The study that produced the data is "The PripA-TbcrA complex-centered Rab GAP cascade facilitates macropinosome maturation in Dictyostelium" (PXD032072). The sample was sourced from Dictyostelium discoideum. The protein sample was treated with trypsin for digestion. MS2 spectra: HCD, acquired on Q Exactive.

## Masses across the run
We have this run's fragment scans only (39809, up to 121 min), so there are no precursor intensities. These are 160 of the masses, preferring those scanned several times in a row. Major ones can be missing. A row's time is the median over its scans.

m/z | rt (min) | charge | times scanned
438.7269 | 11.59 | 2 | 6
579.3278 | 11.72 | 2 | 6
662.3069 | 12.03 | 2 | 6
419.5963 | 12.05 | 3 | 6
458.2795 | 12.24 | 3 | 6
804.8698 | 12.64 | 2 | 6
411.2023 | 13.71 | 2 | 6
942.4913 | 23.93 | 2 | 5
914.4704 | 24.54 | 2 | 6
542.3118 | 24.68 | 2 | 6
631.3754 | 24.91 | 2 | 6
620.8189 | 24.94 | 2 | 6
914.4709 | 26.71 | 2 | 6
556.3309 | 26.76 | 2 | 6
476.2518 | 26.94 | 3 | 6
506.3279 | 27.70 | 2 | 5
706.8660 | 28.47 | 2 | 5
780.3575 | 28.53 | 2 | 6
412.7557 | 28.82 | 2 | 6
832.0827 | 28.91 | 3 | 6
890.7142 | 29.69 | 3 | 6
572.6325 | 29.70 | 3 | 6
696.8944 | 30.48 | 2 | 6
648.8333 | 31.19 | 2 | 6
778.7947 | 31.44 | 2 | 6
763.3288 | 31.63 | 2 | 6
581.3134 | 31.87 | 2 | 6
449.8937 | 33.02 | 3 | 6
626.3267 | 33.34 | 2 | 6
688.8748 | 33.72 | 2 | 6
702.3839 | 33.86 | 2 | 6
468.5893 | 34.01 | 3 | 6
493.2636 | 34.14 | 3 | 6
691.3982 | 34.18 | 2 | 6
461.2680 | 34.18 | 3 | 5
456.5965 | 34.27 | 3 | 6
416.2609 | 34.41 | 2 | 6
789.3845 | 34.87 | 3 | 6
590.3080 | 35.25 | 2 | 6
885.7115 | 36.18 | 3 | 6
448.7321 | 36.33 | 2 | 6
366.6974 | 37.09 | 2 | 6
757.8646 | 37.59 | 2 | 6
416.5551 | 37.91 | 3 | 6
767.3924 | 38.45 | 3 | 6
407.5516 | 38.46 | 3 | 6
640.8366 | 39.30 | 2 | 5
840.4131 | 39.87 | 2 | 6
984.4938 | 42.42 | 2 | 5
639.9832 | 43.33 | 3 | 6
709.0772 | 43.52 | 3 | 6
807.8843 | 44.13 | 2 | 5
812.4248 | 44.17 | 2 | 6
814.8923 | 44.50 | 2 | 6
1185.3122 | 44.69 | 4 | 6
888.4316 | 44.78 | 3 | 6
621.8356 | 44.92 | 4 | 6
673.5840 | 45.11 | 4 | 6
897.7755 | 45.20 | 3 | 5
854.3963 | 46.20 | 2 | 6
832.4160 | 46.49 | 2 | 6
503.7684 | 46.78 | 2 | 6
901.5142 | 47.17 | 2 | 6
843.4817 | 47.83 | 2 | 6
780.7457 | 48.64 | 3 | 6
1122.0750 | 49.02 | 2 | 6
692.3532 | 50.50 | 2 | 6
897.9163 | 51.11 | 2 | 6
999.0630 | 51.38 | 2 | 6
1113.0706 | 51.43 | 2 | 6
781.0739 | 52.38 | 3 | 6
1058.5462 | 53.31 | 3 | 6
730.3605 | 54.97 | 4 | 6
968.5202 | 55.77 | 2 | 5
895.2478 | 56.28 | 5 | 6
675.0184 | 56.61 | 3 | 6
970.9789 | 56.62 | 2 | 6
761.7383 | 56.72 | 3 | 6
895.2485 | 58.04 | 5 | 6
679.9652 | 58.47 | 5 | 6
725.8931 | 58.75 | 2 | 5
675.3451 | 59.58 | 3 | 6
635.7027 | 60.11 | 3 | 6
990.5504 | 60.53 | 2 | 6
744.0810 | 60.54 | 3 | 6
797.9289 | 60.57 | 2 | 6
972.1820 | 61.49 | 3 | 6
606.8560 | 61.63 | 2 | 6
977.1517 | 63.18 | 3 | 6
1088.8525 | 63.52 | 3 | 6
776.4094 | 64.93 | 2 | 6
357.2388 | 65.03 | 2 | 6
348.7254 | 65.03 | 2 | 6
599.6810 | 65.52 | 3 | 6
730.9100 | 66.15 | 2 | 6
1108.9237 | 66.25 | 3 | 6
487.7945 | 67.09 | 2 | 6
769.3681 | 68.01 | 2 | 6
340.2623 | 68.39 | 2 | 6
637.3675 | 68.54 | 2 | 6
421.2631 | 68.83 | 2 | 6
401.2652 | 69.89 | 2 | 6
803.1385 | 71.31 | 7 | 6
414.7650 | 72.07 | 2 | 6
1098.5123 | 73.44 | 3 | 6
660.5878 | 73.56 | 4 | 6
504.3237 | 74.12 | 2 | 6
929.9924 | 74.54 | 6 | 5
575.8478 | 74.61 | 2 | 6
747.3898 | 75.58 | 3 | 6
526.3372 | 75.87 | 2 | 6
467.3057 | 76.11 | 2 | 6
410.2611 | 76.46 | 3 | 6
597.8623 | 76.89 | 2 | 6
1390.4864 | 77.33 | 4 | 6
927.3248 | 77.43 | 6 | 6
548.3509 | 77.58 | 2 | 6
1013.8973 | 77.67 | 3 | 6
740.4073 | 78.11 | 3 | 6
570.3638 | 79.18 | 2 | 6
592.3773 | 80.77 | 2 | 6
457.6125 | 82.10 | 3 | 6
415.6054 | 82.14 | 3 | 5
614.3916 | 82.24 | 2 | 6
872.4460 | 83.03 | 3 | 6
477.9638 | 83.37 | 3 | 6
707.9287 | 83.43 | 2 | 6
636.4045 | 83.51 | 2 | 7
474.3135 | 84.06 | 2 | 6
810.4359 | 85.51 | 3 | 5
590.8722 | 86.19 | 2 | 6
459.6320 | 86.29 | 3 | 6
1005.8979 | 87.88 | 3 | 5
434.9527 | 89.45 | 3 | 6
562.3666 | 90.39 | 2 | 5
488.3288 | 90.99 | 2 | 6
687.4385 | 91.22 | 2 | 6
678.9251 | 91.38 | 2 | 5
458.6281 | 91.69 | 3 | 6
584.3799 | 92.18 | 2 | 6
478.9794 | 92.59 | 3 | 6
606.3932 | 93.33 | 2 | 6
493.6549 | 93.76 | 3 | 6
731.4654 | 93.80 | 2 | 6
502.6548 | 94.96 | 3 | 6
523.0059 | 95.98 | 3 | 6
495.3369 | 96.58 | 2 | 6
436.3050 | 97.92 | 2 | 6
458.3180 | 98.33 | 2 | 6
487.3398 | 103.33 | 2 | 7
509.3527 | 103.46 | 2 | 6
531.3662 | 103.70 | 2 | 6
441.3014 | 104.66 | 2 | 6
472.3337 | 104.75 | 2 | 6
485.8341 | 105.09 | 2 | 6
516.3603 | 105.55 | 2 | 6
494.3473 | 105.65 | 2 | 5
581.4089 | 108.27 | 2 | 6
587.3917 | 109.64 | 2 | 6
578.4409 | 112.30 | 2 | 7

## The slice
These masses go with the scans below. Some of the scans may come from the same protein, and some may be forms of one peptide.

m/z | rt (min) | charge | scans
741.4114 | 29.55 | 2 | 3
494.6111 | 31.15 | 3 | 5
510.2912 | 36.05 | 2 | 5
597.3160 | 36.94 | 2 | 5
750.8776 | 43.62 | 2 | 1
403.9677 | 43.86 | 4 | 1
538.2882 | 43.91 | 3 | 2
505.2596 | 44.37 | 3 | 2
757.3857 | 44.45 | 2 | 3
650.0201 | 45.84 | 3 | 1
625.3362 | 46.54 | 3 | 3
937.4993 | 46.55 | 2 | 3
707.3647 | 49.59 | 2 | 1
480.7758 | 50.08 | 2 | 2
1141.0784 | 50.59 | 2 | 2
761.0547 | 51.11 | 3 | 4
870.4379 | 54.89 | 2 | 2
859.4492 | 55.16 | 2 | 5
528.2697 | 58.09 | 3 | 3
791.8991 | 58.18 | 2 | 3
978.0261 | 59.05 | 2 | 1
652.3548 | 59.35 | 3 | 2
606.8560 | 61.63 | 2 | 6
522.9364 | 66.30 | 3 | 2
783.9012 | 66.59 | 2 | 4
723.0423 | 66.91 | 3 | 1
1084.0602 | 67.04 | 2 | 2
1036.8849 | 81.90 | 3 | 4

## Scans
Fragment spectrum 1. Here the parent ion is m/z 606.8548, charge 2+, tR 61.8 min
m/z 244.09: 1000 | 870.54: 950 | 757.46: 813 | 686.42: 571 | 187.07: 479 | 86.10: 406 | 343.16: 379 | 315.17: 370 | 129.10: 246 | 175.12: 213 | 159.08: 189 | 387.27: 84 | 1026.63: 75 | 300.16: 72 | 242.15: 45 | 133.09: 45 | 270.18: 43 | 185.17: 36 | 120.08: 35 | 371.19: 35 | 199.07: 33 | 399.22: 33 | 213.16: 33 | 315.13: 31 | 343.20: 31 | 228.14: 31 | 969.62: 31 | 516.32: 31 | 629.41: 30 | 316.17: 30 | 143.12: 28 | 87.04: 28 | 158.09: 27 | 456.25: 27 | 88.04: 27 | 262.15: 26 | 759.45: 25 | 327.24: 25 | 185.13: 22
Ions assigned: 86.10 [imm L/I], 88.04 [a1], 158.09 [y1-17], 159.08 [a2], 175.12 [y1], 185.13 [internal IA], 185.17 [internal VI-28], 187.07 [b2], 213.16 [internal VI], 228.14 [internal AGV], 242.15 [internal IAG], 244.09 [b3], 270.18 [internal GVI], 300.16 [internal GLE], 315.17 [a4], 343.16 [b4], 371.19 [internal AGLE], 387.27 [y3], 399.22 [internal GLEV], 456.25 [b5], 516.32 [y4], 629.41 [y5], 686.42 [y6], 757.46 [y7], 870.54 [y8], 969.62 [y9], 1026.63 [y10]
First choice: DAGVIAGLEVLR, near certain
Protein: Luminal-binding protein 2 (bip2, Q8T869)

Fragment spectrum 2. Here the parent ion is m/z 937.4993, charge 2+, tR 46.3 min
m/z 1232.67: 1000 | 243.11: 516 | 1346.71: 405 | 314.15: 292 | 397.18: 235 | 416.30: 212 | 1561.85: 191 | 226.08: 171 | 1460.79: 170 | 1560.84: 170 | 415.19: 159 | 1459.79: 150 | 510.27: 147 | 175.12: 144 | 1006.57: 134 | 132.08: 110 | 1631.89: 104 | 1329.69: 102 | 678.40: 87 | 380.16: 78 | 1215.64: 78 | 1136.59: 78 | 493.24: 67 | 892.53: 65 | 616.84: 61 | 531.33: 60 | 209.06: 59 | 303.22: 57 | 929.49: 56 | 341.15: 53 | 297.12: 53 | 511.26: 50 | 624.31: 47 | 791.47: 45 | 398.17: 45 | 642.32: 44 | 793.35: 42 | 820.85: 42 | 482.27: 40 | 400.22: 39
Ions assigned: 175.12 [y1], 226.08 [b2-17], 243.11 [b2], 297.12 [b3-17], 303.22 [y2], 314.15 [b3], 341.15 [internal NPE], 397.18 [b4-18], 398.17 [b4-17], 400.22 [internal ATLN], 415.19 [b4], 416.30 [y3], 510.27 [b5-18], 531.33 [y4], 616.84 [y10^2], 624.31 [b6-18], 642.32 [b6], 678.40 [y5], 791.47 [y6], 892.53 [y7], 1006.57 [y8], 1215.64 [y10-17], 1232.67 [y10], 1329.69 [y11-17], 1346.71 [y11], 1459.79 [y12], 1460.79 [y12+i], 1560.84 [y13], 1561.85 [y13+i], 1631.89 [y14]
First choice: NQATLNPENTIFDIKR, near certain
Protein: Luminal-binding protein 2 (bip2, Q8T869)

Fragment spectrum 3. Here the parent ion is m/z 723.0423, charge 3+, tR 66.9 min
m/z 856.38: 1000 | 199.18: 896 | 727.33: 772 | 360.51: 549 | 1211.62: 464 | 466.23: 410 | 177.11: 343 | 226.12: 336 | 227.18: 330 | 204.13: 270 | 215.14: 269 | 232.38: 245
Ions assigned: 199.18 [a2], 204.13 [y2], 226.12 [internal PQ], 227.18 [b2], 466.23 [y4], 727.33 [y6], 856.38 [y7]
First choice: ILSTSPQTQLEIENFFDGK, very likely
Protein: Luminal-binding protein 2 (bip2, Q8T869)

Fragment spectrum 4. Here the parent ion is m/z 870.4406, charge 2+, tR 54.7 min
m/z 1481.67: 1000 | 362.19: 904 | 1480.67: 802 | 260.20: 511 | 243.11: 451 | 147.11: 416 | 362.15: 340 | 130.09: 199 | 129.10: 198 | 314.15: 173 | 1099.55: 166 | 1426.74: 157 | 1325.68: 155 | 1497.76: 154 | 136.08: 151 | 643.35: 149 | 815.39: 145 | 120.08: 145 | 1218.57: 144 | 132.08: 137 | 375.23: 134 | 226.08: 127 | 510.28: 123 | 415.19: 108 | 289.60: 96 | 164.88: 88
Against scan 2, this peptide measures about 134.12 Da lighter. The peaks in common include that scan's b2, b3 and b4. Shifted by that mass: that scan's y12 to 1325.68 (y11 here), y13 to 1426.74 (y12 here), y14 to 1497.76 (y13 here).
Ions assigned: 120.08 [imm F], 129.10 [y1-18], 130.09 [y1-17], 147.11 [y1], 226.08 [b2-17], 243.11 [b2], 260.20 [y2], 314.15 [b3], 375.23 [y3], 415.19 [b4], 1218.57 [b11], 1325.68 [y11], 1426.74 [y12], 1480.67 [b13], 1481.67 [b13+i], 1497.76 [y13]
First choice: NQATLNPENTIFDIK + a sodium ion in place of a proton (+21.982 Da) (site open), very likely
Protein: Luminal-binding protein 2 (bip2, Q8T869)

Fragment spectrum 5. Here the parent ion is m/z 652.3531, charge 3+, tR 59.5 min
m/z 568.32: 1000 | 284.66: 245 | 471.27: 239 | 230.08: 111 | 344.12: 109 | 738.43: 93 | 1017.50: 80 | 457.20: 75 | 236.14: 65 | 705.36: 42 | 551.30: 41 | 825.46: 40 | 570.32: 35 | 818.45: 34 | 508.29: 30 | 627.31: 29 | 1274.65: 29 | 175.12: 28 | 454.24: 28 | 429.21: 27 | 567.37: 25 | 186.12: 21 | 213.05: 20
Ions assigned: 175.12 [y1], 186.12 [internal GK], 213.05 [b2-17], 230.08 [b2], 236.14 [y4^2], 284.66 [y5^2], 344.12 [b3], 454.24 [y4-17], 457.20 [b4], 471.27 [y4], 551.30 [y5-17], 568.32 [y5], 627.31 [b6], 738.43 [y7], 825.46 [y8], 1017.50 [b9], 1274.65 [b12]
First choice: DNNLLGKFDLSGIPPAQR, near certain
Protein: Luminal-binding protein 2 (bip2, Q8T869)

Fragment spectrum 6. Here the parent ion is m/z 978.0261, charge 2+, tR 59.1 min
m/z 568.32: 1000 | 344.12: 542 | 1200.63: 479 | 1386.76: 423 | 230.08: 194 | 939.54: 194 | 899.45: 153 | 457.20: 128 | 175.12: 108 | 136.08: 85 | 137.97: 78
Same neutral mass as scan 5, in a different charge state and at about the same time. The peaks in common include that scan's b2, b3, b4, y1 and y5.
Ions assigned: 175.12 [y1], 230.08 [b2], 344.12 [b3], 457.20 [b4], 568.32 [y5], 1200.63 [y11]
First choice: DNNLLGKFDLSGIPPAQR, very likely
Protein: Luminal-binding protein 2 (bip2, Q8T869)

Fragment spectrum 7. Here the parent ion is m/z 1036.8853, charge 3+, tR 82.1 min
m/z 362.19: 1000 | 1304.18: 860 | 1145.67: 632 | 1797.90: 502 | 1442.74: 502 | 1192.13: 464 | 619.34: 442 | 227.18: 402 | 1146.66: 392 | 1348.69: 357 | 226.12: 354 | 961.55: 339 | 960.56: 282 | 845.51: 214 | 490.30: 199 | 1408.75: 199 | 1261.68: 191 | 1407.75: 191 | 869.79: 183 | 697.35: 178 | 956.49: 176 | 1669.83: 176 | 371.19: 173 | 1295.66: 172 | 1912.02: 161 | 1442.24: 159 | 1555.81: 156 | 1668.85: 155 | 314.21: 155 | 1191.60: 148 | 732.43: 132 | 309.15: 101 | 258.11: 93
Compared with scan 3, the neutral mass is about 941.53 Da heavier. Shared peaks include scan 3's b2. Moved by the same mass: scan 3's y2 to 1145.67 (y10 here), y4 to 1407.75 (y12 here), y6 to 1668.85 (y14 here), y7 to 1797.90 (y15 here).
Ions assigned: 226.12 [internal PQ], 227.18 [b2], 314.21 [b3], 371.19 [internal QLE], 490.30 [y4], 619.34 [y5], 697.35 [internal PQTQLE], 732.43 [y6], 845.51 [y7], 956.49 [b9], 1145.67 [y10], 1191.60 [y20^2], 1295.66 [y22-17^2], 1304.18 [y22^2], 1407.75 [y12], 1408.75 [y12+i], 1668.85 [y14], 1797.90 [y15]
First choice: ILSTSPQTQLEIENFFDGKDLIETLTR, near certain
Protein: Luminal-binding protein 2 (bip2, Q8T869)

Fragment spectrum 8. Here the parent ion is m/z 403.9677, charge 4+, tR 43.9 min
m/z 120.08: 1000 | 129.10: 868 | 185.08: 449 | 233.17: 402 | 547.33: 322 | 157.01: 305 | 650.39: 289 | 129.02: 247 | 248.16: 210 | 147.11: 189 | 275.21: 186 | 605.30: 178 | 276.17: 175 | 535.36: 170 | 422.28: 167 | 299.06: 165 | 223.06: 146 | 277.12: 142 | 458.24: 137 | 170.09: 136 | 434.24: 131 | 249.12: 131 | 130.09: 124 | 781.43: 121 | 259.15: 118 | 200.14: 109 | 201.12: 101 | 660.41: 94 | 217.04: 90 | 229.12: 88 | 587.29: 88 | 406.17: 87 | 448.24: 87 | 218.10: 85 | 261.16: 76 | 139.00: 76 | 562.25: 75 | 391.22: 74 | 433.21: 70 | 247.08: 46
Ions assigned: 120.08 [imm F], 129.10 [y1-18], 130.09 [y1-17], 147.11 [y1], 200.14 [b2], 275.21 [y2], 391.22 [y6^2], 406.17 [internal FEE], 422.28 [y3], 448.24 [y7^2], 458.24 [b4-18], 535.36 [y4], 587.29 [b5-18], 605.30 [b5], 650.39 [y5], 781.43 [y6]
First choice: AKFEELNMDLFKK, near certain
Protein: Luminal-binding protein 2 (bip2, Q8T869)

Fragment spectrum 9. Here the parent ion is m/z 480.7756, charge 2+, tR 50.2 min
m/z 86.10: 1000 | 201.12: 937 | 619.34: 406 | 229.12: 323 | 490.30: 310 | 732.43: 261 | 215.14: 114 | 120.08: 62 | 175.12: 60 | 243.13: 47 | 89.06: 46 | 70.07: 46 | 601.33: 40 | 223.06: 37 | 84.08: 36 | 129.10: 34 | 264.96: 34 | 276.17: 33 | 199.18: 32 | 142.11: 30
Against scan 7, the neutral mass is about 2148.10 Da lighter. Shared peaks include that scan's y4, y5 and y6.
Ions assigned: 86.10 [imm L/I], 175.12 [y1], 201.12 [a2], 215.14 [internal TL], 229.12 [b2], 243.13 [internal IE], 276.17 [y2], 490.30 [y4], 601.33 [y5-18], 619.34 [y5], 732.43 [y6]
First choice: DLIETLTR, near certain
Protein: Luminal-binding protein 2 (bip2, Q8T869)

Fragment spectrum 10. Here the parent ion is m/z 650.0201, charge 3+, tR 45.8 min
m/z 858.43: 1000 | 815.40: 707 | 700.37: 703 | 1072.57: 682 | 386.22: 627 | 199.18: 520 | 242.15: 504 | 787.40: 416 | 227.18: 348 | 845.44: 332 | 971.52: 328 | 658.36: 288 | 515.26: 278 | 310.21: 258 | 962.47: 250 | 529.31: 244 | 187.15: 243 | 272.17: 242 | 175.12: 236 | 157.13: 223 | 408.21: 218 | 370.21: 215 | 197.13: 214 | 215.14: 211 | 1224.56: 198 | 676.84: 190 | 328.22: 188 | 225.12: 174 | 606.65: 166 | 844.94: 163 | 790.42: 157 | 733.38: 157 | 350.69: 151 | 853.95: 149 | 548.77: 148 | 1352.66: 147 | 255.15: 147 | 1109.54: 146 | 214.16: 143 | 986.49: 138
Ions assigned: 175.12 [y1], 199.18 [internal LL-28], 214.16 [a2], 225.12 [b2-17], 227.18 [internal LL], 242.15 [b2], 350.69 [y6^2], 370.21 [b3], 386.22 [y3], 408.21 [y7^2], 515.26 [y4], 676.84 [y11^2], 700.37 [y6], 733.38 [y12^2], 815.40 [y7], 844.94 [y14-18^2], 845.44 [y14-17^2], 853.95 [y14^2], 962.47 [y8], 1109.54 [y9], 1224.56 [y10], 1352.66 [y11]
First choice: IQQLLKDFFN(deam)GKEPNR, near certain
Protein: Luminal-binding protein 2 (bip2, Q8T869)

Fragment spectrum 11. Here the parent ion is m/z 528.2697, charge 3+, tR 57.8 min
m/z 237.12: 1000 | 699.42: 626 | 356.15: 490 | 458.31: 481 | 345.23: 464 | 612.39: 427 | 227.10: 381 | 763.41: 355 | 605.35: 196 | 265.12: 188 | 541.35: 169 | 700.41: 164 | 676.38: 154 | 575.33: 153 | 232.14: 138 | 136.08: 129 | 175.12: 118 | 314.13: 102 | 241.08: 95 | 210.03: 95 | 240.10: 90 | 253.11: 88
Ions assigned: 136.08 [imm Y], 175.12 [y1], 227.10 [internal PE], 232.14 [y2], 237.12 [a2], 265.12 [b2], 314.13 [internal SPE], 345.23 [y3], 356.15 [internal PEE], 458.31 [y4], 541.35 [y5-64], 605.35 [y5], 612.39 [y6-64], 676.38 [y6], 699.42 [y7-64], 763.41 [y7]
First choice: TYSPEEISAM(ox)ILGR, near certain
Protein: Luminal-binding protein 2 (bip2, Q8T869)

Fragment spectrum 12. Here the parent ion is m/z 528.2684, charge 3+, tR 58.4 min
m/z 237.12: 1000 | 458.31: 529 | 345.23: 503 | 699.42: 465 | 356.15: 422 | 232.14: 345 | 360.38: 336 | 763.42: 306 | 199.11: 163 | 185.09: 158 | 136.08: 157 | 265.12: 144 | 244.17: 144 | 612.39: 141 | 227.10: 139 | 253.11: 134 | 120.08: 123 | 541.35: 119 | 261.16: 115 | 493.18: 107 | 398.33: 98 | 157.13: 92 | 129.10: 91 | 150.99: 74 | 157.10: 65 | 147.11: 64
The same precursor as scan 11. Recurring here: scan 11's b2, y2, y3, y4 and y7.
Ions assigned: 136.08 [imm Y], 157.10 [internal SP-28], 185.09 [internal SP], 199.11 [internal PE-28], 227.10 [internal PE], 232.14 [y2], 237.12 [a2], 265.12 [b2], 345.23 [y3], 356.15 [internal PEE], 458.31 [y4], 541.35 [y5-64], 612.39 [y6-64], 699.42 [y7-64], 763.42 [y7]
First choice: TYSPEEISAM(ox)ILGR, very likely
Protein: Luminal-binding protein 2 (bip2, Q8T869)

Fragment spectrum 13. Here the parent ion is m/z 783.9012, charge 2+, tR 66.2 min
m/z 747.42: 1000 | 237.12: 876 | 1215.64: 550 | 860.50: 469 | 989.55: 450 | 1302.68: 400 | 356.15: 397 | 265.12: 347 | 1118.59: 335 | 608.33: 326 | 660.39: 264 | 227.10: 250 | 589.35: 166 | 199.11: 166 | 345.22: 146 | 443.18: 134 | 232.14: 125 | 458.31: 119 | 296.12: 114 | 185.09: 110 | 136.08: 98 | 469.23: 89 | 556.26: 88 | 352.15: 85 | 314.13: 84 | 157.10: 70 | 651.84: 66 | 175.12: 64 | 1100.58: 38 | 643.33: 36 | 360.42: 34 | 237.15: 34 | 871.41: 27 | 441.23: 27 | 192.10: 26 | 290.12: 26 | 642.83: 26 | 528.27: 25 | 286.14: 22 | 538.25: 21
Compared with scan 12, this peptide measures about 16.00 Da lighter. Recurring here: that scan's b2, y2, y3 and y4. Moved by the same mass: that scan's y7 to 747.42.
Ions assigned: 136.08 [imm Y], 157.10 [internal SP-28], 175.12 [y1], 185.09 [internal SP], 199.11 [internal PE-28], 227.10 [internal PE], 232.14 [y2], 237.12 [a2], 265.12 [b2], 290.12 [internal SAM], 296.12 [internal SPE-18], 314.13 [internal SPE], 345.22 [y3], 352.15 [b3], 356.15 [internal PEE], 458.31 [y4], 469.23 [internal PEEI], 556.26 [internal PEEIS], 589.35 [y5], 608.33 [y11^2], 642.83 [y12-18^2], 643.33 [y12-17^2], 651.84 [y12^2], 660.39 [y6], 747.42 [y7], 860.50 [y8], 989.55 [y9], 1100.58 [y10-18], 1118.59 [y10], 1215.64 [y11], 1302.68 [y12]
First choice: TYSPEEISAMILGR, near certain
Protein: Luminal-binding protein 2 (bip2, Q8T869)

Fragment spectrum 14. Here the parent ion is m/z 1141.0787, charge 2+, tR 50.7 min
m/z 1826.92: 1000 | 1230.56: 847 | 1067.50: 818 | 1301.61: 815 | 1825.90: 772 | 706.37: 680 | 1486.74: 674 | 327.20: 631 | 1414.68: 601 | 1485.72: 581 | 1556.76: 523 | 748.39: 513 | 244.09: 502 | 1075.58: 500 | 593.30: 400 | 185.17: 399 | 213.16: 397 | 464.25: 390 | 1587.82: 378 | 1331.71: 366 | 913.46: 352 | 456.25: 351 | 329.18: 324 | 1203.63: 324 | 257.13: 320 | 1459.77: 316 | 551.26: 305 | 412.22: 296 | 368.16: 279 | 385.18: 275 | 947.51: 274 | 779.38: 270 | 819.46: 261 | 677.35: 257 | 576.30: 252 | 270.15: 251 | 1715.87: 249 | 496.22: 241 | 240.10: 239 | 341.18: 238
Ions assigned: 185.17 [a2], 213.16 [b2], 244.09 [internal NE], 270.15 [internal PTA], 327.20 [b3], 341.18 [internal PTAA], 368.16 [internal YGF], 412.22 [internal PTAAA], 456.25 [b4], 576.30 [y5], 677.35 [y6], 748.39 [y7], 913.46 [y18^2], 1067.50 [y10], 1230.56 [y11], 1301.61 [y12], 1414.68 [y13], 1485.72 [y14], 1556.76 [y15], 1825.90 [y18]
First choice: VINEPTAAALAYGFDATGDKEK, near certain
Protein: Luminal-binding protein 2 (bip2, Q8T869)

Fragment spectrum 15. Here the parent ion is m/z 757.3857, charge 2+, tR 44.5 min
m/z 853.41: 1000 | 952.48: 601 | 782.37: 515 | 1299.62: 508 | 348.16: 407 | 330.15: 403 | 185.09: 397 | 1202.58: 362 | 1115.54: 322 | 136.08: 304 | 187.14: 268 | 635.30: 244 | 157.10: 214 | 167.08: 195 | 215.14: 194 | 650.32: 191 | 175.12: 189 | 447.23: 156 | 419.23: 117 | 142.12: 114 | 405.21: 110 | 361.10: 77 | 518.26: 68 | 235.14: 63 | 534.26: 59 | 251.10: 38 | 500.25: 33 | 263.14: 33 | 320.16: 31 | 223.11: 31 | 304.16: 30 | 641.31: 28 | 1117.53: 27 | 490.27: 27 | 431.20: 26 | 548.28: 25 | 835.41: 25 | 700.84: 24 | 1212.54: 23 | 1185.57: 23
Ions assigned: 136.08 [imm Y], 157.10 [internal PS-28], 167.08 [internal PS-18], 175.12 [y1], 185.09 [internal PS], 187.14 [a2], 215.14 [b2], 223.11 [internal SY-28], 235.14 [internal YV-28], 251.10 [internal SY], 263.14 [internal YV], 304.16 [y2], 320.16 [internal AFT], 330.15 [internal PSY-18], 348.16 [internal PSY], 405.21 [y3], 419.23 [internal VAFT], 447.23 [internal PSYV], 518.26 [internal PSYVA], 534.26 [y4], 635.30 [y5], 641.31 [y11-18^2], 650.32 [y11^2], 700.84 [y12^2], 782.37 [y6], 853.41 [y7], 952.48 [y8], 1115.54 [y9], 1202.58 [y10], 1299.62 [y11]
First choice: ITPSYVAFTETER, near certain
Protein: Luminal-binding protein 2 (bip2, Q8T869)

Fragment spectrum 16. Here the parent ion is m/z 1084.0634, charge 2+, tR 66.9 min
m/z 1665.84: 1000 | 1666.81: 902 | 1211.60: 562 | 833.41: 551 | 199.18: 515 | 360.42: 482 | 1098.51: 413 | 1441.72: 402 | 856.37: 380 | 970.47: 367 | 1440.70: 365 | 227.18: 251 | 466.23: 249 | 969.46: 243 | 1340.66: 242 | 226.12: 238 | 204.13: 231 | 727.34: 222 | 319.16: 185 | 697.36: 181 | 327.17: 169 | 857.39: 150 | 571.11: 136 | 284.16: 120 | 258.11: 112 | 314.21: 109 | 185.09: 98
The same neutral mass as scan 3, at another charge and at about the same time. Shared peaks include that scan's b2, y2, y4, y6 and y7.
Ions assigned: 185.09 [internal SP], 199.18 [a2], 204.13 [y2], 226.12 [internal PQ], 227.18 [b2], 314.21 [b3], 319.16 [y3], 327.17 [internal PQT], 466.23 [y4], 727.34 [y6], 833.41 [y14^2], 856.37 [y7], 969.46 [y8], 1098.51 [y9], 1211.60 [y10], 1440.70 [y12], 1665.84 [y14]
First choice: ILSTSPQTQLEIENFFDGK, near certain
Protein: Luminal-binding protein 2 (bip2, Q8T869)

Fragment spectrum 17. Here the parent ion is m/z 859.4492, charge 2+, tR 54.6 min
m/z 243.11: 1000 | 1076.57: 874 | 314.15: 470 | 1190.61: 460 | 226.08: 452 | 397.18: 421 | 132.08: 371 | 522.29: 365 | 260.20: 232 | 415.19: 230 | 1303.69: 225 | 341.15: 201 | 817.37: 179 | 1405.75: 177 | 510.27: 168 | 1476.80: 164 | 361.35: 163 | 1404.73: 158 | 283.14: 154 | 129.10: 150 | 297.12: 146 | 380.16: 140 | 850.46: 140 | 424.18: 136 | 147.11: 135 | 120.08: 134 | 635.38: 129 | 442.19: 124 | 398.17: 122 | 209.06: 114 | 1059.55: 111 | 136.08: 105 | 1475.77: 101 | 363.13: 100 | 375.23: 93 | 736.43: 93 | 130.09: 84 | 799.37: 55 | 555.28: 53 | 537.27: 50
Compared with scan 4, the neutral mass is about 21.98 Da lighter. Shared peaks include scan 4's b2, b3, b4, y1, y2 and y3. Moved by the same mass: scan 4's y11 to 1303.69, y12 to 1404.73, y13 to 1475.77.
Ions assigned: 120.08 [imm F], 129.10 [y1-18], 130.09 [y1-17], 147.11 [y1], 226.08 [b2-17], 243.11 [b2], 260.20 [y2], 297.12 [b3-17], 314.15 [b3], 341.15 [internal NPE], 375.23 [y3], 397.18 [b4-18], 398.17 [b4-17], 415.19 [b4], 442.19 [internal PENT], 510.27 [b5-18], 522.29 [y4], 555.28 [internal PENTI], 635.38 [y5], 736.43 [y6], 850.46 [y7], 1059.55 [y9-17], 1076.57 [y9], 1190.61 [y10], 1303.69 [y11], 1404.73 [y12], 1475.77 [y13]
First choice: NQATLNPENTIFDIK, near certain
Protein: Luminal-binding protein 2 (bip2, Q8T869)

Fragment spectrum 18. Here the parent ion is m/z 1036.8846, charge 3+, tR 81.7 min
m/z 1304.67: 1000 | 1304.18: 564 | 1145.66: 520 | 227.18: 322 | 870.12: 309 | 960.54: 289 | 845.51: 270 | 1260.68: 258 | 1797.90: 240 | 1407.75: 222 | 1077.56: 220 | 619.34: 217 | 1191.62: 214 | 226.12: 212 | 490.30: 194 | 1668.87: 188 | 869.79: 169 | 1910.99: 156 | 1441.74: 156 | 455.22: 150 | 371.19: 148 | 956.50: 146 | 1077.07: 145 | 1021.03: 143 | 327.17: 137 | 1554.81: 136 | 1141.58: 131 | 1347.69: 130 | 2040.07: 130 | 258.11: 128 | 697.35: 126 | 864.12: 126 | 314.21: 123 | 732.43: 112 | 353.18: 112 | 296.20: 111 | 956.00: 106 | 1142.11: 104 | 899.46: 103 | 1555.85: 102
Same precursor as scan 7 and at about the same time. Recurring here: scan 7's y6, y7, y10, y12, y14, y15, y20^2 and y22^2.
Ions assigned: 226.12 [internal PQ], 227.18 [b2], 296.20 [b3-18], 314.21 [b3], 327.17 [internal PQT], 353.18 [internal QLE-18], 371.19 [internal QLE], 455.22 [internal PQTQ], 490.30 [y4], 619.34 [y5], 697.35 [internal PQTQLE], 732.43 [y6], 845.51 [y7], 899.46 [y15^2], 956.00 [y16^2], 956.50 [b9], 960.54 [y8], 1077.07 [y18^2], 1145.66 [y10], 1191.62 [y20^2], 1260.68 [y11], 1304.18 [y22^2], 1304.67 [y22^2+i], 1347.69 [y23^2], 1407.75 [y12], 1441.74 [y25^2], 1554.81 [b14], 1668.87 [y14], 1797.90 [y15], 1910.99 [y16]
First choice: ILSTSPQTQLEIENFFDGKDLIETLTR, near certain
Protein: Luminal-binding protein 2 (bip2, Q8T869)

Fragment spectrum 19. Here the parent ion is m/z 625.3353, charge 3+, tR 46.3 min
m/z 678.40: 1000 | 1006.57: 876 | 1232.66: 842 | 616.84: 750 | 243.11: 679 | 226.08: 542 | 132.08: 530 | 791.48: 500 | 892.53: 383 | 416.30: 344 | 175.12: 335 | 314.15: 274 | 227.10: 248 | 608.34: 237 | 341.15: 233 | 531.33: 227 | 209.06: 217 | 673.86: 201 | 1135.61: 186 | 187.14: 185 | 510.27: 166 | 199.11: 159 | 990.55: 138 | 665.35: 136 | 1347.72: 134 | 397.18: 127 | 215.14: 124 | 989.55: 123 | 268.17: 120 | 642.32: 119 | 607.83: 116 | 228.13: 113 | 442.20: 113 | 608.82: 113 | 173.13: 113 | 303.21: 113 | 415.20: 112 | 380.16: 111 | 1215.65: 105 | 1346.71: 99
The same neutral mass as scan 2, at another charge and at about the same time. Recurring here: that scan's y4, y5, y6, y7, y8, y10, y10^2 and y11.
Ions assigned: 175.12 [y1], 187.14 [internal TL-28], 199.11 [internal PE-28], 215.14 [internal TL], 226.08 [b2-17], 227.10 [internal PE], 228.13 [internal LN], 243.11 [b2], 303.21 [y2], 314.15 [b3], 341.15 [internal NPE], 397.18 [b4-18], 415.20 [b4], 416.30 [y3], 442.20 [internal PENT], 510.27 [b5-18], 531.33 [y4], 607.83 [y10-18^2], 616.84 [y10^2], 642.32 [b6], 665.35 [y11-17^2], 673.86 [y11^2], 678.40 [y5], 791.48 [y6], 892.53 [y7], 989.55 [y8-17], 990.55 [y8-17+i], 1006.57 [y8], 1135.61 [y9], 1215.65 [y10-17], 1232.66 [y10], 1346.71 [y11], 1347.72 [y11+i]
First choice: NQATLNPENTIFDIKR, near certain
Protein: Luminal-binding protein 2 (bip2, Q8T869)

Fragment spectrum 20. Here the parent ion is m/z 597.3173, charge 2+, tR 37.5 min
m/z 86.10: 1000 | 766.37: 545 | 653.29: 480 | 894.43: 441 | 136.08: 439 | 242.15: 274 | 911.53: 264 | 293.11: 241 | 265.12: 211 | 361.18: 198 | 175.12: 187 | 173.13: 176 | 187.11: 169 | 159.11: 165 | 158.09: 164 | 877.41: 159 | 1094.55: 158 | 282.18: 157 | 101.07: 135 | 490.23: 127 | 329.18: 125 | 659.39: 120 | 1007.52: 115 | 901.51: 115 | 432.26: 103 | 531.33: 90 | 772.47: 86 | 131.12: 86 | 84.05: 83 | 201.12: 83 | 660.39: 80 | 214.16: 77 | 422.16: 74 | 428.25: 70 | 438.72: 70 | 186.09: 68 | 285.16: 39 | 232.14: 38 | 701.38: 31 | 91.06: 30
Ions assigned: 84.05 [imm E-18], 86.10 [imm L/I], 101.07 [imm Q], 136.08 [imm Y], 158.09 [y1-17], 159.11 [a2], 173.13 [internal SI-28], 175.12 [y1], 187.11 [b2], 201.12 [internal SI], 214.16 [internal IQ-28], 242.15 [internal IQ], 282.18 [b3-18], 329.18 [internal SIQ], 361.18 [y3], 428.25 [b4], 438.72 [y7-18^2], 490.23 [y4], 653.29 [y5], 766.37 [y6], 877.41 [y7-17], 894.43 [y7], 1007.52 [y8], 1094.55 [y9]
First choice: VSIQIYEGER, near certain
Protein: Luminal-binding protein 2 (bip2, Q8T869)
Likely co-fragmented peptide: YEELQVTVGR [z=2] - 232.14 [y2], 293.11 [b2], 422.16 [b3], 432.26 [y4], 531.33 [y5], 772.47 [y7], 901.51 [y8]

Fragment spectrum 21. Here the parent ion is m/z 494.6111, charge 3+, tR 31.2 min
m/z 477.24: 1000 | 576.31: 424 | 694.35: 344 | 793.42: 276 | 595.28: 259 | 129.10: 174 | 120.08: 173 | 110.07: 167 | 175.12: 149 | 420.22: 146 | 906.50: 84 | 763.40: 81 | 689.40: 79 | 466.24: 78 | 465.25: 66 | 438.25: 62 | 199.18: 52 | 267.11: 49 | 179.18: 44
Ions assigned: 110.07 [imm H], 175.12 [y1], 267.11 [internal HE], 420.22 [y4], 438.25 [a4], 465.25 [internal HEVV], 466.24 [b4], 477.24 [y5], 576.31 [y6], 595.28 [b5], 689.40 [y7], 694.35 [b6], 793.42 [b7], 906.50 [b8]
First choice: SQIHEVVLVGGSTR, near certain
Protein: Luminal-binding protein 2 (bip2, Q8T869)

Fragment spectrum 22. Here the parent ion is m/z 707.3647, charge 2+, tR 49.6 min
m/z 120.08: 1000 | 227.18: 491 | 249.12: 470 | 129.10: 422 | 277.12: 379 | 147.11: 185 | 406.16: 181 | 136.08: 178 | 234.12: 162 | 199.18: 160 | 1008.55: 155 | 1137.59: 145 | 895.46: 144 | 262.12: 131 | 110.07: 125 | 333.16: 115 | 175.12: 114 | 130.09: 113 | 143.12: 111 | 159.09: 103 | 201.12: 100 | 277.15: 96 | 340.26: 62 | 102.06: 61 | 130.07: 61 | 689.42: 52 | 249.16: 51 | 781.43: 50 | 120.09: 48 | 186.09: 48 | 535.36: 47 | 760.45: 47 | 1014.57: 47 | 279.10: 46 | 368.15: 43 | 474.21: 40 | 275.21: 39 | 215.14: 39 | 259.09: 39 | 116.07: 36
Compared with scan 8, the neutral mass is about 199.13 Da lighter. The peaks in common include scan 8's y1, y2, y4 and y6.
Ions assigned: 102.06 [imm E], 120.08 [imm F], 129.10 [y1-18], 130.09 [y1-17], 147.11 [y1], 249.12 [a2], 259.09 [internal EE], 275.21 [y2], 277.12 [b2], 406.16 [b3], 474.21 [internal LNMD], 535.36 [y4], 781.43 [y6], 895.46 [y7], 1008.55 [y8], 1137.59 [y9]
First choice: FEELNMDLFKK, near certain
Protein: Luminal-binding protein 2 (bip2, Q8T869)

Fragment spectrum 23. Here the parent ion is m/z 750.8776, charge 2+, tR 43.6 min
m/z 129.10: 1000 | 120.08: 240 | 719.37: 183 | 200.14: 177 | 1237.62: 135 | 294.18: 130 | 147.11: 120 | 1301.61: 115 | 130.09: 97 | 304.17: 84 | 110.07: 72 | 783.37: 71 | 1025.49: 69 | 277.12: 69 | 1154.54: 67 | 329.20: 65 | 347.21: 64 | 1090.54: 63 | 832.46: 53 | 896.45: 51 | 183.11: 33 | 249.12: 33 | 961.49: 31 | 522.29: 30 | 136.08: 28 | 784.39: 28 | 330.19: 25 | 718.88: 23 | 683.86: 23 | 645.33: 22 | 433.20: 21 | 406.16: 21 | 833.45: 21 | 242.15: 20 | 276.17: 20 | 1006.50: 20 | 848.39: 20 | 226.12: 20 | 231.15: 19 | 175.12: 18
Ions assigned: 120.08 [imm F], 129.10 [y1-18], 130.09 [y1-17], 147.11 [y1], 183.11 [b2-17], 200.14 [b2], 276.17 [y2-18], 294.18 [y2], 329.20 [b3-18], 330.19 [b3-17], 347.21 [b3], 406.16 [internal FEE], 522.29 [y4], 719.37 [y6-64], 783.37 [y6], 832.46 [y7-64], 896.45 [y7], 1025.49 [y8], 1090.54 [y9-64], 1154.54 [y9], 1237.62 [y10-64], 1301.61 [y10]
First choice: AKFEELNM(ox)DLFK, near certain
Protein: Luminal-binding protein 2 (bip2, Q8T869)

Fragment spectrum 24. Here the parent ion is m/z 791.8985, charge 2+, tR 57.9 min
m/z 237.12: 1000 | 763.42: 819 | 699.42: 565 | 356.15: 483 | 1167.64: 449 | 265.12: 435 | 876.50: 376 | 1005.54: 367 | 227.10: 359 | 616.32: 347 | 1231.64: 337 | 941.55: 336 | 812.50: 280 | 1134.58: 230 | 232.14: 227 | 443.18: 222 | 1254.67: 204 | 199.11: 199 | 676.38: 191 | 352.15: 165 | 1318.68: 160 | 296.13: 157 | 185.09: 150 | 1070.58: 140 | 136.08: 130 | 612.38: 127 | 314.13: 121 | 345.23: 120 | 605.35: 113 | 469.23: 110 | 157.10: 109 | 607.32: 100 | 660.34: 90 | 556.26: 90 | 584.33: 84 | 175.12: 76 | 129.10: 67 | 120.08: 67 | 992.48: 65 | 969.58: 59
The same neutral mass as scan 12, at another charge. Recurring here: scan 12's b2, y2, y3 and y7.
Ions assigned: 136.08 [imm Y], 157.10 [internal SP-28], 175.12 [y1], 185.09 [internal SP], 199.11 [internal PE-28], 227.10 [internal PE], 232.14 [y2], 237.12 [a2], 265.12 [b2], 296.13 [internal SPE-18], 314.13 [internal SPE], 345.23 [y3], 352.15 [b3], 356.15 [internal PEE], 443.18 [internal SPEE], 469.23 [internal PEEI], 556.26 [internal PEEIS], 584.33 [y11-64^2], 605.35 [y5], 607.32 [y11-18^2], 612.38 [y6-64], 616.32 [y11^2], 676.38 [y6], 699.42 [y7-64], 763.42 [y7], 812.50 [y8-64], 876.50 [y8], 941.55 [y9-64], 1005.54 [y9], 1070.58 [y10-64], 1134.58 [y10], 1167.64 [y11-64], 1231.64 [y11], 1254.67 [y12-64], 1318.68 [y12]
First choice: TYSPEEISAM(ox)ILGR, near certain
Protein: Luminal-binding protein 2 (bip2, Q8T869)

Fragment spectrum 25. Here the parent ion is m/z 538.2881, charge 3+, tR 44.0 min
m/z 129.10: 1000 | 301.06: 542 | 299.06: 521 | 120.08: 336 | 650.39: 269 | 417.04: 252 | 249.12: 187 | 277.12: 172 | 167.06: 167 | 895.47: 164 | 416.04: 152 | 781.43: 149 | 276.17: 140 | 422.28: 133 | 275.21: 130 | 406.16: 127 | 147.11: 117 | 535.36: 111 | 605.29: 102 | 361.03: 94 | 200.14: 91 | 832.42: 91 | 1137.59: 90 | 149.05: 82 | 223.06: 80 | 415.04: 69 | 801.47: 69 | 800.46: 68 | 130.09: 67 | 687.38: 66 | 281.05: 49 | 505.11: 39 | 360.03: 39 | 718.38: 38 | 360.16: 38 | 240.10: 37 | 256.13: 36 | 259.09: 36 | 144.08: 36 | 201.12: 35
Same neutral mass as scan 8, at another charge and at about the same time. Recurring here: scan 8's b2, b5, y1, y2, y3, y4, y5 and y6.
Ions assigned: 120.08 [imm F], 129.10 [y1-18], 130.09 [y1-17], 147.11 [y1], 200.14 [b2], 275.21 [y2], 360.16 [internal MDL], 406.16 [internal FEE], 422.28 [y3], 535.36 [y4], 605.29 [b5], 650.39 [y5], 718.38 [b6], 781.43 [y6], 832.42 [b7], 895.47 [y7], 1137.59 [y9]
First choice: AKFEELNMDLFKK, near certain
Protein: Luminal-binding protein 2 (bip2, Q8T869)

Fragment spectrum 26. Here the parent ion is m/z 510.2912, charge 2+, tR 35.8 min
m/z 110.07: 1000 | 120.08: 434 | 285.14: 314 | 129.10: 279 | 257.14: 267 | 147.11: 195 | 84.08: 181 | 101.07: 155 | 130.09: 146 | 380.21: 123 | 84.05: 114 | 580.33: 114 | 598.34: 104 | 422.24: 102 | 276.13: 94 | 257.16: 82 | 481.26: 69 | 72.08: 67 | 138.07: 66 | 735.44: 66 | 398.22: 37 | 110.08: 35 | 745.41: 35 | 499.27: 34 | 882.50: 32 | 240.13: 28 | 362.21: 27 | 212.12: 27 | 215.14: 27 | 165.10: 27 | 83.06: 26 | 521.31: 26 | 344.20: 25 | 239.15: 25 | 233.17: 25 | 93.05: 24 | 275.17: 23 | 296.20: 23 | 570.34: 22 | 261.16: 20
Ions assigned: 72.08 [imm V], 84.05 [imm Q-17], 84.08 [imm K-17], 101.07 [imm Q], 110.07 [imm H], 120.08 [imm F], 129.10 [y1-18], 130.09 [y1-17], 147.11 [y1], 215.14 [internal LT], 257.14 [a2], 257.16 [y2-18], 261.16 [y4^2], 275.17 [y2], 276.13 [internal FQ], 285.14 [b2], 344.20 [internal FLT-18], 362.21 [internal FLT], 380.21 [b3-18], 398.22 [b3], 422.24 [y3], 481.26 [b4-18], 499.27 [b4], 521.31 [y4], 570.34 [a5], 580.33 [b5-18], 598.34 [b5], 735.44 [y6], 745.41 [b6], 882.50 [y7]
First choice: HFLTVFQK, near certain
Protein: Luminal-binding protein 2 (bip2, Q8T869)

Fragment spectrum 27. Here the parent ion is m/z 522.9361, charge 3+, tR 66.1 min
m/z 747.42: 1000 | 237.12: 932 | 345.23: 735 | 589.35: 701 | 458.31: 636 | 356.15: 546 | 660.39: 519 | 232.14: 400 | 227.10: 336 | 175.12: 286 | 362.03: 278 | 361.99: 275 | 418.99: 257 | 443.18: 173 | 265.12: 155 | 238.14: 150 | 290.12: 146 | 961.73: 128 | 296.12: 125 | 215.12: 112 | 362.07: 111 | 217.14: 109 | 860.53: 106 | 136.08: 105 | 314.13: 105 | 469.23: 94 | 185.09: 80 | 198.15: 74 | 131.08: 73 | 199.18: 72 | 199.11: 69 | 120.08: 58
The same neutral mass as scan 13, in a different charge state and at about the same time. The peaks in common include scan 13's b2, y1, y2, y3, y4, y5, y6 and y7.
Ions assigned: 136.08 [imm Y], 175.12 [y1], 185.09 [internal SP], 199.11 [internal PE-28], 215.12 [y2-17], 227.10 [internal PE], 232.14 [y2], 237.12 [a2], 265.12 [b2], 290.12 [internal SAM], 296.12 [internal SPE-18], 314.13 [internal SPE], 345.23 [y3], 356.15 [internal PEE], 443.18 [internal SPEE], 458.31 [y4], 469.23 [internal PEEI], 589.35 [y5], 660.39 [y6], 747.42 [y7]
First choice: TYSPEEISAMILGR, near certain
Protein: Luminal-binding protein 2 (bip2, Q8T869)

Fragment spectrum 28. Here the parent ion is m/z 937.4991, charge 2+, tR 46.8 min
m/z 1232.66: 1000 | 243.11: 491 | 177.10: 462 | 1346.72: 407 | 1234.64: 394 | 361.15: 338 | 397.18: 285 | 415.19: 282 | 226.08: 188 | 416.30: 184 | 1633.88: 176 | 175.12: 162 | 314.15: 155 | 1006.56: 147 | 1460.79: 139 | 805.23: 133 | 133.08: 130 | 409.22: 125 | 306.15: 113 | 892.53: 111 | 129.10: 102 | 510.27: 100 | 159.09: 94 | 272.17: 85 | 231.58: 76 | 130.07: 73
The same precursor as scan 2. Shared peaks include scan 2's b3, b4, y1, y3, y7, y8, y10 and y11.
Ions assigned: 175.12 [y1], 226.08 [b2-17], 243.11 [b2], 314.15 [b3], 397.18 [b4-18], 415.19 [b4], 416.30 [y3], 510.27 [b5-18], 892.53 [y7], 1006.56 [y8], 1232.66 [y10], 1346.72 [y11]
First choice: NQATLNPENTIFDIKR, near certain
Protein: Luminal-binding protein 2 (bip2, Q8T869)

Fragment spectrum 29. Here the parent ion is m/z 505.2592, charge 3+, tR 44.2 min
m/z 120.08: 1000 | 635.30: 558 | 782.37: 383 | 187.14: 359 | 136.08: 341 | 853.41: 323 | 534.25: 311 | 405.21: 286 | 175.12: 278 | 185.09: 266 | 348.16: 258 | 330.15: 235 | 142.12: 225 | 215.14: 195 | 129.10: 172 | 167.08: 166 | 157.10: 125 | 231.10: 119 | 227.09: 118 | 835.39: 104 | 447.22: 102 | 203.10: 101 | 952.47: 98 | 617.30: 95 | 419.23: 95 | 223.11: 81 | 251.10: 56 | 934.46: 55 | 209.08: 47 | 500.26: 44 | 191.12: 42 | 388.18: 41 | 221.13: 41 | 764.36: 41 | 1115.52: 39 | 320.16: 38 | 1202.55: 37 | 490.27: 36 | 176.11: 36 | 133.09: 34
Same neutral mass as scan 15, at another charge and at about the same time. Recurring here: scan 15's y3, y4, y5, y6, y7, y8, y9 and y10.
Ions assigned: 120.08 [imm F], 136.08 [imm Y], 157.10 [internal PS-28], 167.08 [internal PS-18], 175.12 [y1], 185.09 [internal PS], 187.14 [a2], 203.10 [internal TE-28], 215.14 [b2], 223.11 [internal SY-28], 231.10 [internal TE], 251.10 [internal SY], 320.16 [internal AFT], 330.15 [internal PSY-18], 348.16 [internal PSY], 388.18 [y3-17], 405.21 [y3], 419.23 [internal VAFT], 447.22 [internal PSYV], 534.25 [y4], 617.30 [y5-18], 635.30 [y5], 764.36 [y6-18], 782.37 [y6], 835.39 [y7-18], 853.41 [y7], 934.46 [y8-18], 952.47 [y8], 1115.52 [y9], 1202.55 [y10]
First choice: ITPSYVAFTETER, near certain
Protein: Luminal-binding protein 2 (bip2, Q8T869)

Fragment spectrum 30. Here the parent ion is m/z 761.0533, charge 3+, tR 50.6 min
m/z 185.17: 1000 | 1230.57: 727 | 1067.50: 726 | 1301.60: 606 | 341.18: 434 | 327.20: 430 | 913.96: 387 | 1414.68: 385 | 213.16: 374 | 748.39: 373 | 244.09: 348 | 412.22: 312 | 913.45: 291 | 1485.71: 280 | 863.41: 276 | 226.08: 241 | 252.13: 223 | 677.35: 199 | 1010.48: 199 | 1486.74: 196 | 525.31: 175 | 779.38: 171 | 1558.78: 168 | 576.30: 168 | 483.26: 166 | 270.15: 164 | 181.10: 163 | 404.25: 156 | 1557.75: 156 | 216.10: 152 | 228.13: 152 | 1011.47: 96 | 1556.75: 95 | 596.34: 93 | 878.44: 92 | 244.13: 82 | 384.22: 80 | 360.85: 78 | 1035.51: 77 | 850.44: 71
The same neutral mass as scan 14, in a different charge state and at about the same time. The peaks in common include that scan's y7, y10, y11, y12, y13, y14, y15 and y18^2.
Ions assigned: 185.17 [a2], 213.16 [b2], 216.10 [internal NE-28], 226.08 [internal NE-18], 228.13 [internal IN], 244.09 [internal NE], 244.13 [internal DK], 252.13 [internal PTA-18], 270.15 [internal PTA], 327.20 [b3], 341.18 [internal PTAA], 404.25 [y3], 412.22 [internal PTAAA], 525.31 [internal PTAAAL], 576.30 [y5], 677.35 [y6], 748.39 [y7], 850.44 [b9-17], 863.41 [y8], 913.45 [y18^2], 913.96 [y18^2+i], 1010.48 [y9], 1067.50 [y10], 1230.57 [y11], 1301.60 [y12], 1414.68 [y13], 1485.71 [y14], 1556.75 [y15], 1557.75 [y15+i]
First choice: VINEPTAAALAYGFDATGDKEK, near certain
Protein: Luminal-binding protein 2 (bip2, Q8T869)

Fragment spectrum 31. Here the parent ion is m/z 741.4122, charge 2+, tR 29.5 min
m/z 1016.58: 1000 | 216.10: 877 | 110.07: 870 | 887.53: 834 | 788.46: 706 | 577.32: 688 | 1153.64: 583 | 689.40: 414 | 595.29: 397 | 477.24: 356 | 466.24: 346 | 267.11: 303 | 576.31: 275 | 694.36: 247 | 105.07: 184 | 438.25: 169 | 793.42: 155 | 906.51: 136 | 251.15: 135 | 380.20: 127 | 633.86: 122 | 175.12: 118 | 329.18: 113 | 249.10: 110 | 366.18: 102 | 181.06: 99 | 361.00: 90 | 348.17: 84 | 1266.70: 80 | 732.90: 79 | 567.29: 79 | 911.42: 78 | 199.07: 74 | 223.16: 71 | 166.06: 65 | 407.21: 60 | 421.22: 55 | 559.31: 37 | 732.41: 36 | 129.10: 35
The same neutral mass as scan 21, in a different charge state, but 2 min earlier. The peaks in common include that scan's b5, b6, b7, b8, y1, y5, y6 and y7.
Ions assigned: 110.07 [imm H], 175.12 [y1], 199.07 [b2-17], 216.10 [b2], 223.16 [internal IH-28], 249.10 [internal HE-18], 251.15 [internal IH], 267.11 [internal HE], 329.18 [b3], 348.17 [internal HEV-18], 366.18 [internal HEV], 380.20 [internal IHE], 438.25 [a4], 466.24 [b4], 477.24 [y5], 567.29 [a5], 576.31 [y6], 577.32 [y11^2], 595.29 [b5], 633.86 [y12^2], 689.40 [y7], 694.36 [b6], 732.41 [parent-18^2], 732.90 [parent-17^2], 788.46 [y8], 793.42 [b7], 887.53 [y9], 906.51 [b8], 1016.58 [y10], 1153.64 [y11]
First choice: SQIHEVVLVGGSTR, near certain
Protein: Luminal-binding protein 2 (bip2, Q8T869)

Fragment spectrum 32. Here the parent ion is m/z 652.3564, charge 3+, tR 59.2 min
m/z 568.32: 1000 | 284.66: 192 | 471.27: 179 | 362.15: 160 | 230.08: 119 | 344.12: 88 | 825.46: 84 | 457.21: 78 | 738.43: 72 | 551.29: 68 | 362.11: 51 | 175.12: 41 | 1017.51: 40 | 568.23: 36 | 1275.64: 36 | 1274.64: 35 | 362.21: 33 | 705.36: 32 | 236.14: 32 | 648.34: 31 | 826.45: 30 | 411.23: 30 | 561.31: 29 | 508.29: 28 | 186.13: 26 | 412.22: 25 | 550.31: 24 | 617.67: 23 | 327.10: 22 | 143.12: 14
Same neutral mass as scan 6, at another charge and at about the same time. Shared peaks include that scan's b2, b3, b4, y1 and y5.
Ions assigned: 175.12 [y1], 186.13 [internal GK], 230.08 [b2], 236.14 [y4^2], 284.66 [y5^2], 327.10 [b3-17], 344.12 [b3], 457.21 [b4], 471.27 [y4], 551.29 [y5-17], 568.32 [y5], 738.43 [y7], 825.46 [y8], 1017.51 [b9], 1274.64 [b12], 1275.64 [b12+i]
First choice: DNNLLGKFDLSGIPPAQR, near certain
Protein: Luminal-binding protein 2 (bip2, Q8T869)

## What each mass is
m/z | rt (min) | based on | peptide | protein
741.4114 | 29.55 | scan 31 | SQIHEVVLVGGSTR | bip2
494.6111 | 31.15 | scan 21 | SQIHEVVLVGGSTR | bip2
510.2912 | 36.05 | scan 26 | HFLTVFQK | bip2
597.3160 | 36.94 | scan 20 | VSIQIYEGER | bip2
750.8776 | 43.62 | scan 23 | AKFEELNM(ox)DLFK | bip2
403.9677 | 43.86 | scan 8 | AKFEELNMDLFKK | bip2
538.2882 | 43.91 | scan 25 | AKFEELNMDLFKK | bip2
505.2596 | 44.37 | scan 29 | ITPSYVAFTETER | bip2
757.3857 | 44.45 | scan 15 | ITPSYVAFTETER | bip2
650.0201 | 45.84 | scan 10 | IQQLLKDFFN(deam)GKEPNR | bip2
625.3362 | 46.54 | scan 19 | NQATLNPENTIFDIKR | bip2
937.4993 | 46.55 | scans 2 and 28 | NQATLNPENTIFDIKR | bip2
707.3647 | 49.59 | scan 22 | FEELNMDLFKK | bip2
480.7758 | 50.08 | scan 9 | DLIETLTR | bip2
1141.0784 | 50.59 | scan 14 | VINEPTAAALAYGFDATGDKEK | bip2
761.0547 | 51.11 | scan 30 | VINEPTAAALAYGFDATGDKEK | bip2
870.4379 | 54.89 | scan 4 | NQATLNPENTIFDIK with a sodium ion in place of a proton (+21.982 Da); the site is not settled | bip2
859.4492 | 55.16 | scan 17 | NQATLNPENTIFDIK | bip2
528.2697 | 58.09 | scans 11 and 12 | TYSPEEISAM(ox)ILGR | bip2
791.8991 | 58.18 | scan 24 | TYSPEEISAM(ox)ILGR | bip2
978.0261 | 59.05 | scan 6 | DNNLLGKFDLSGIPPAQR | bip2
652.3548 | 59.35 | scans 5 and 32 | DNNLLGKFDLSGIPPAQR | bip2
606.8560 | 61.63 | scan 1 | DAGVIAGLEVLR | bip2
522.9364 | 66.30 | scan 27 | TYSPEEISAMILGR | bip2
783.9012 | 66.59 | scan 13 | TYSPEEISAMILGR | bip2
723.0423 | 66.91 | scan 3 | ILSTSPQTQLEIENFFDGK | bip2
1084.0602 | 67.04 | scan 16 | ILSTSPQTQLEIENFFDGK | bip2
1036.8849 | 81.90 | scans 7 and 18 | ILSTSPQTQLEIENFFDGKDLIETLTR | bip2

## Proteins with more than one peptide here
- Scans 1, 2, 3, 4, 5, 6, 7, 8, 9, 10, 11, 12, 13, 14, 15, 16, 17, 18, 19, 20, 21, 22, 23, 24, 25, 26, 27, 28, 29, 30, 31 and 32: 17 peptides of Luminal-binding protein 2 (bip2, Q8T869). These scans cover residues 65-77, 85-100, 141-154, 188-221, 268-275, 301-340, 357-370, 374-389, 464-473 and 478-495 of its 658 residues.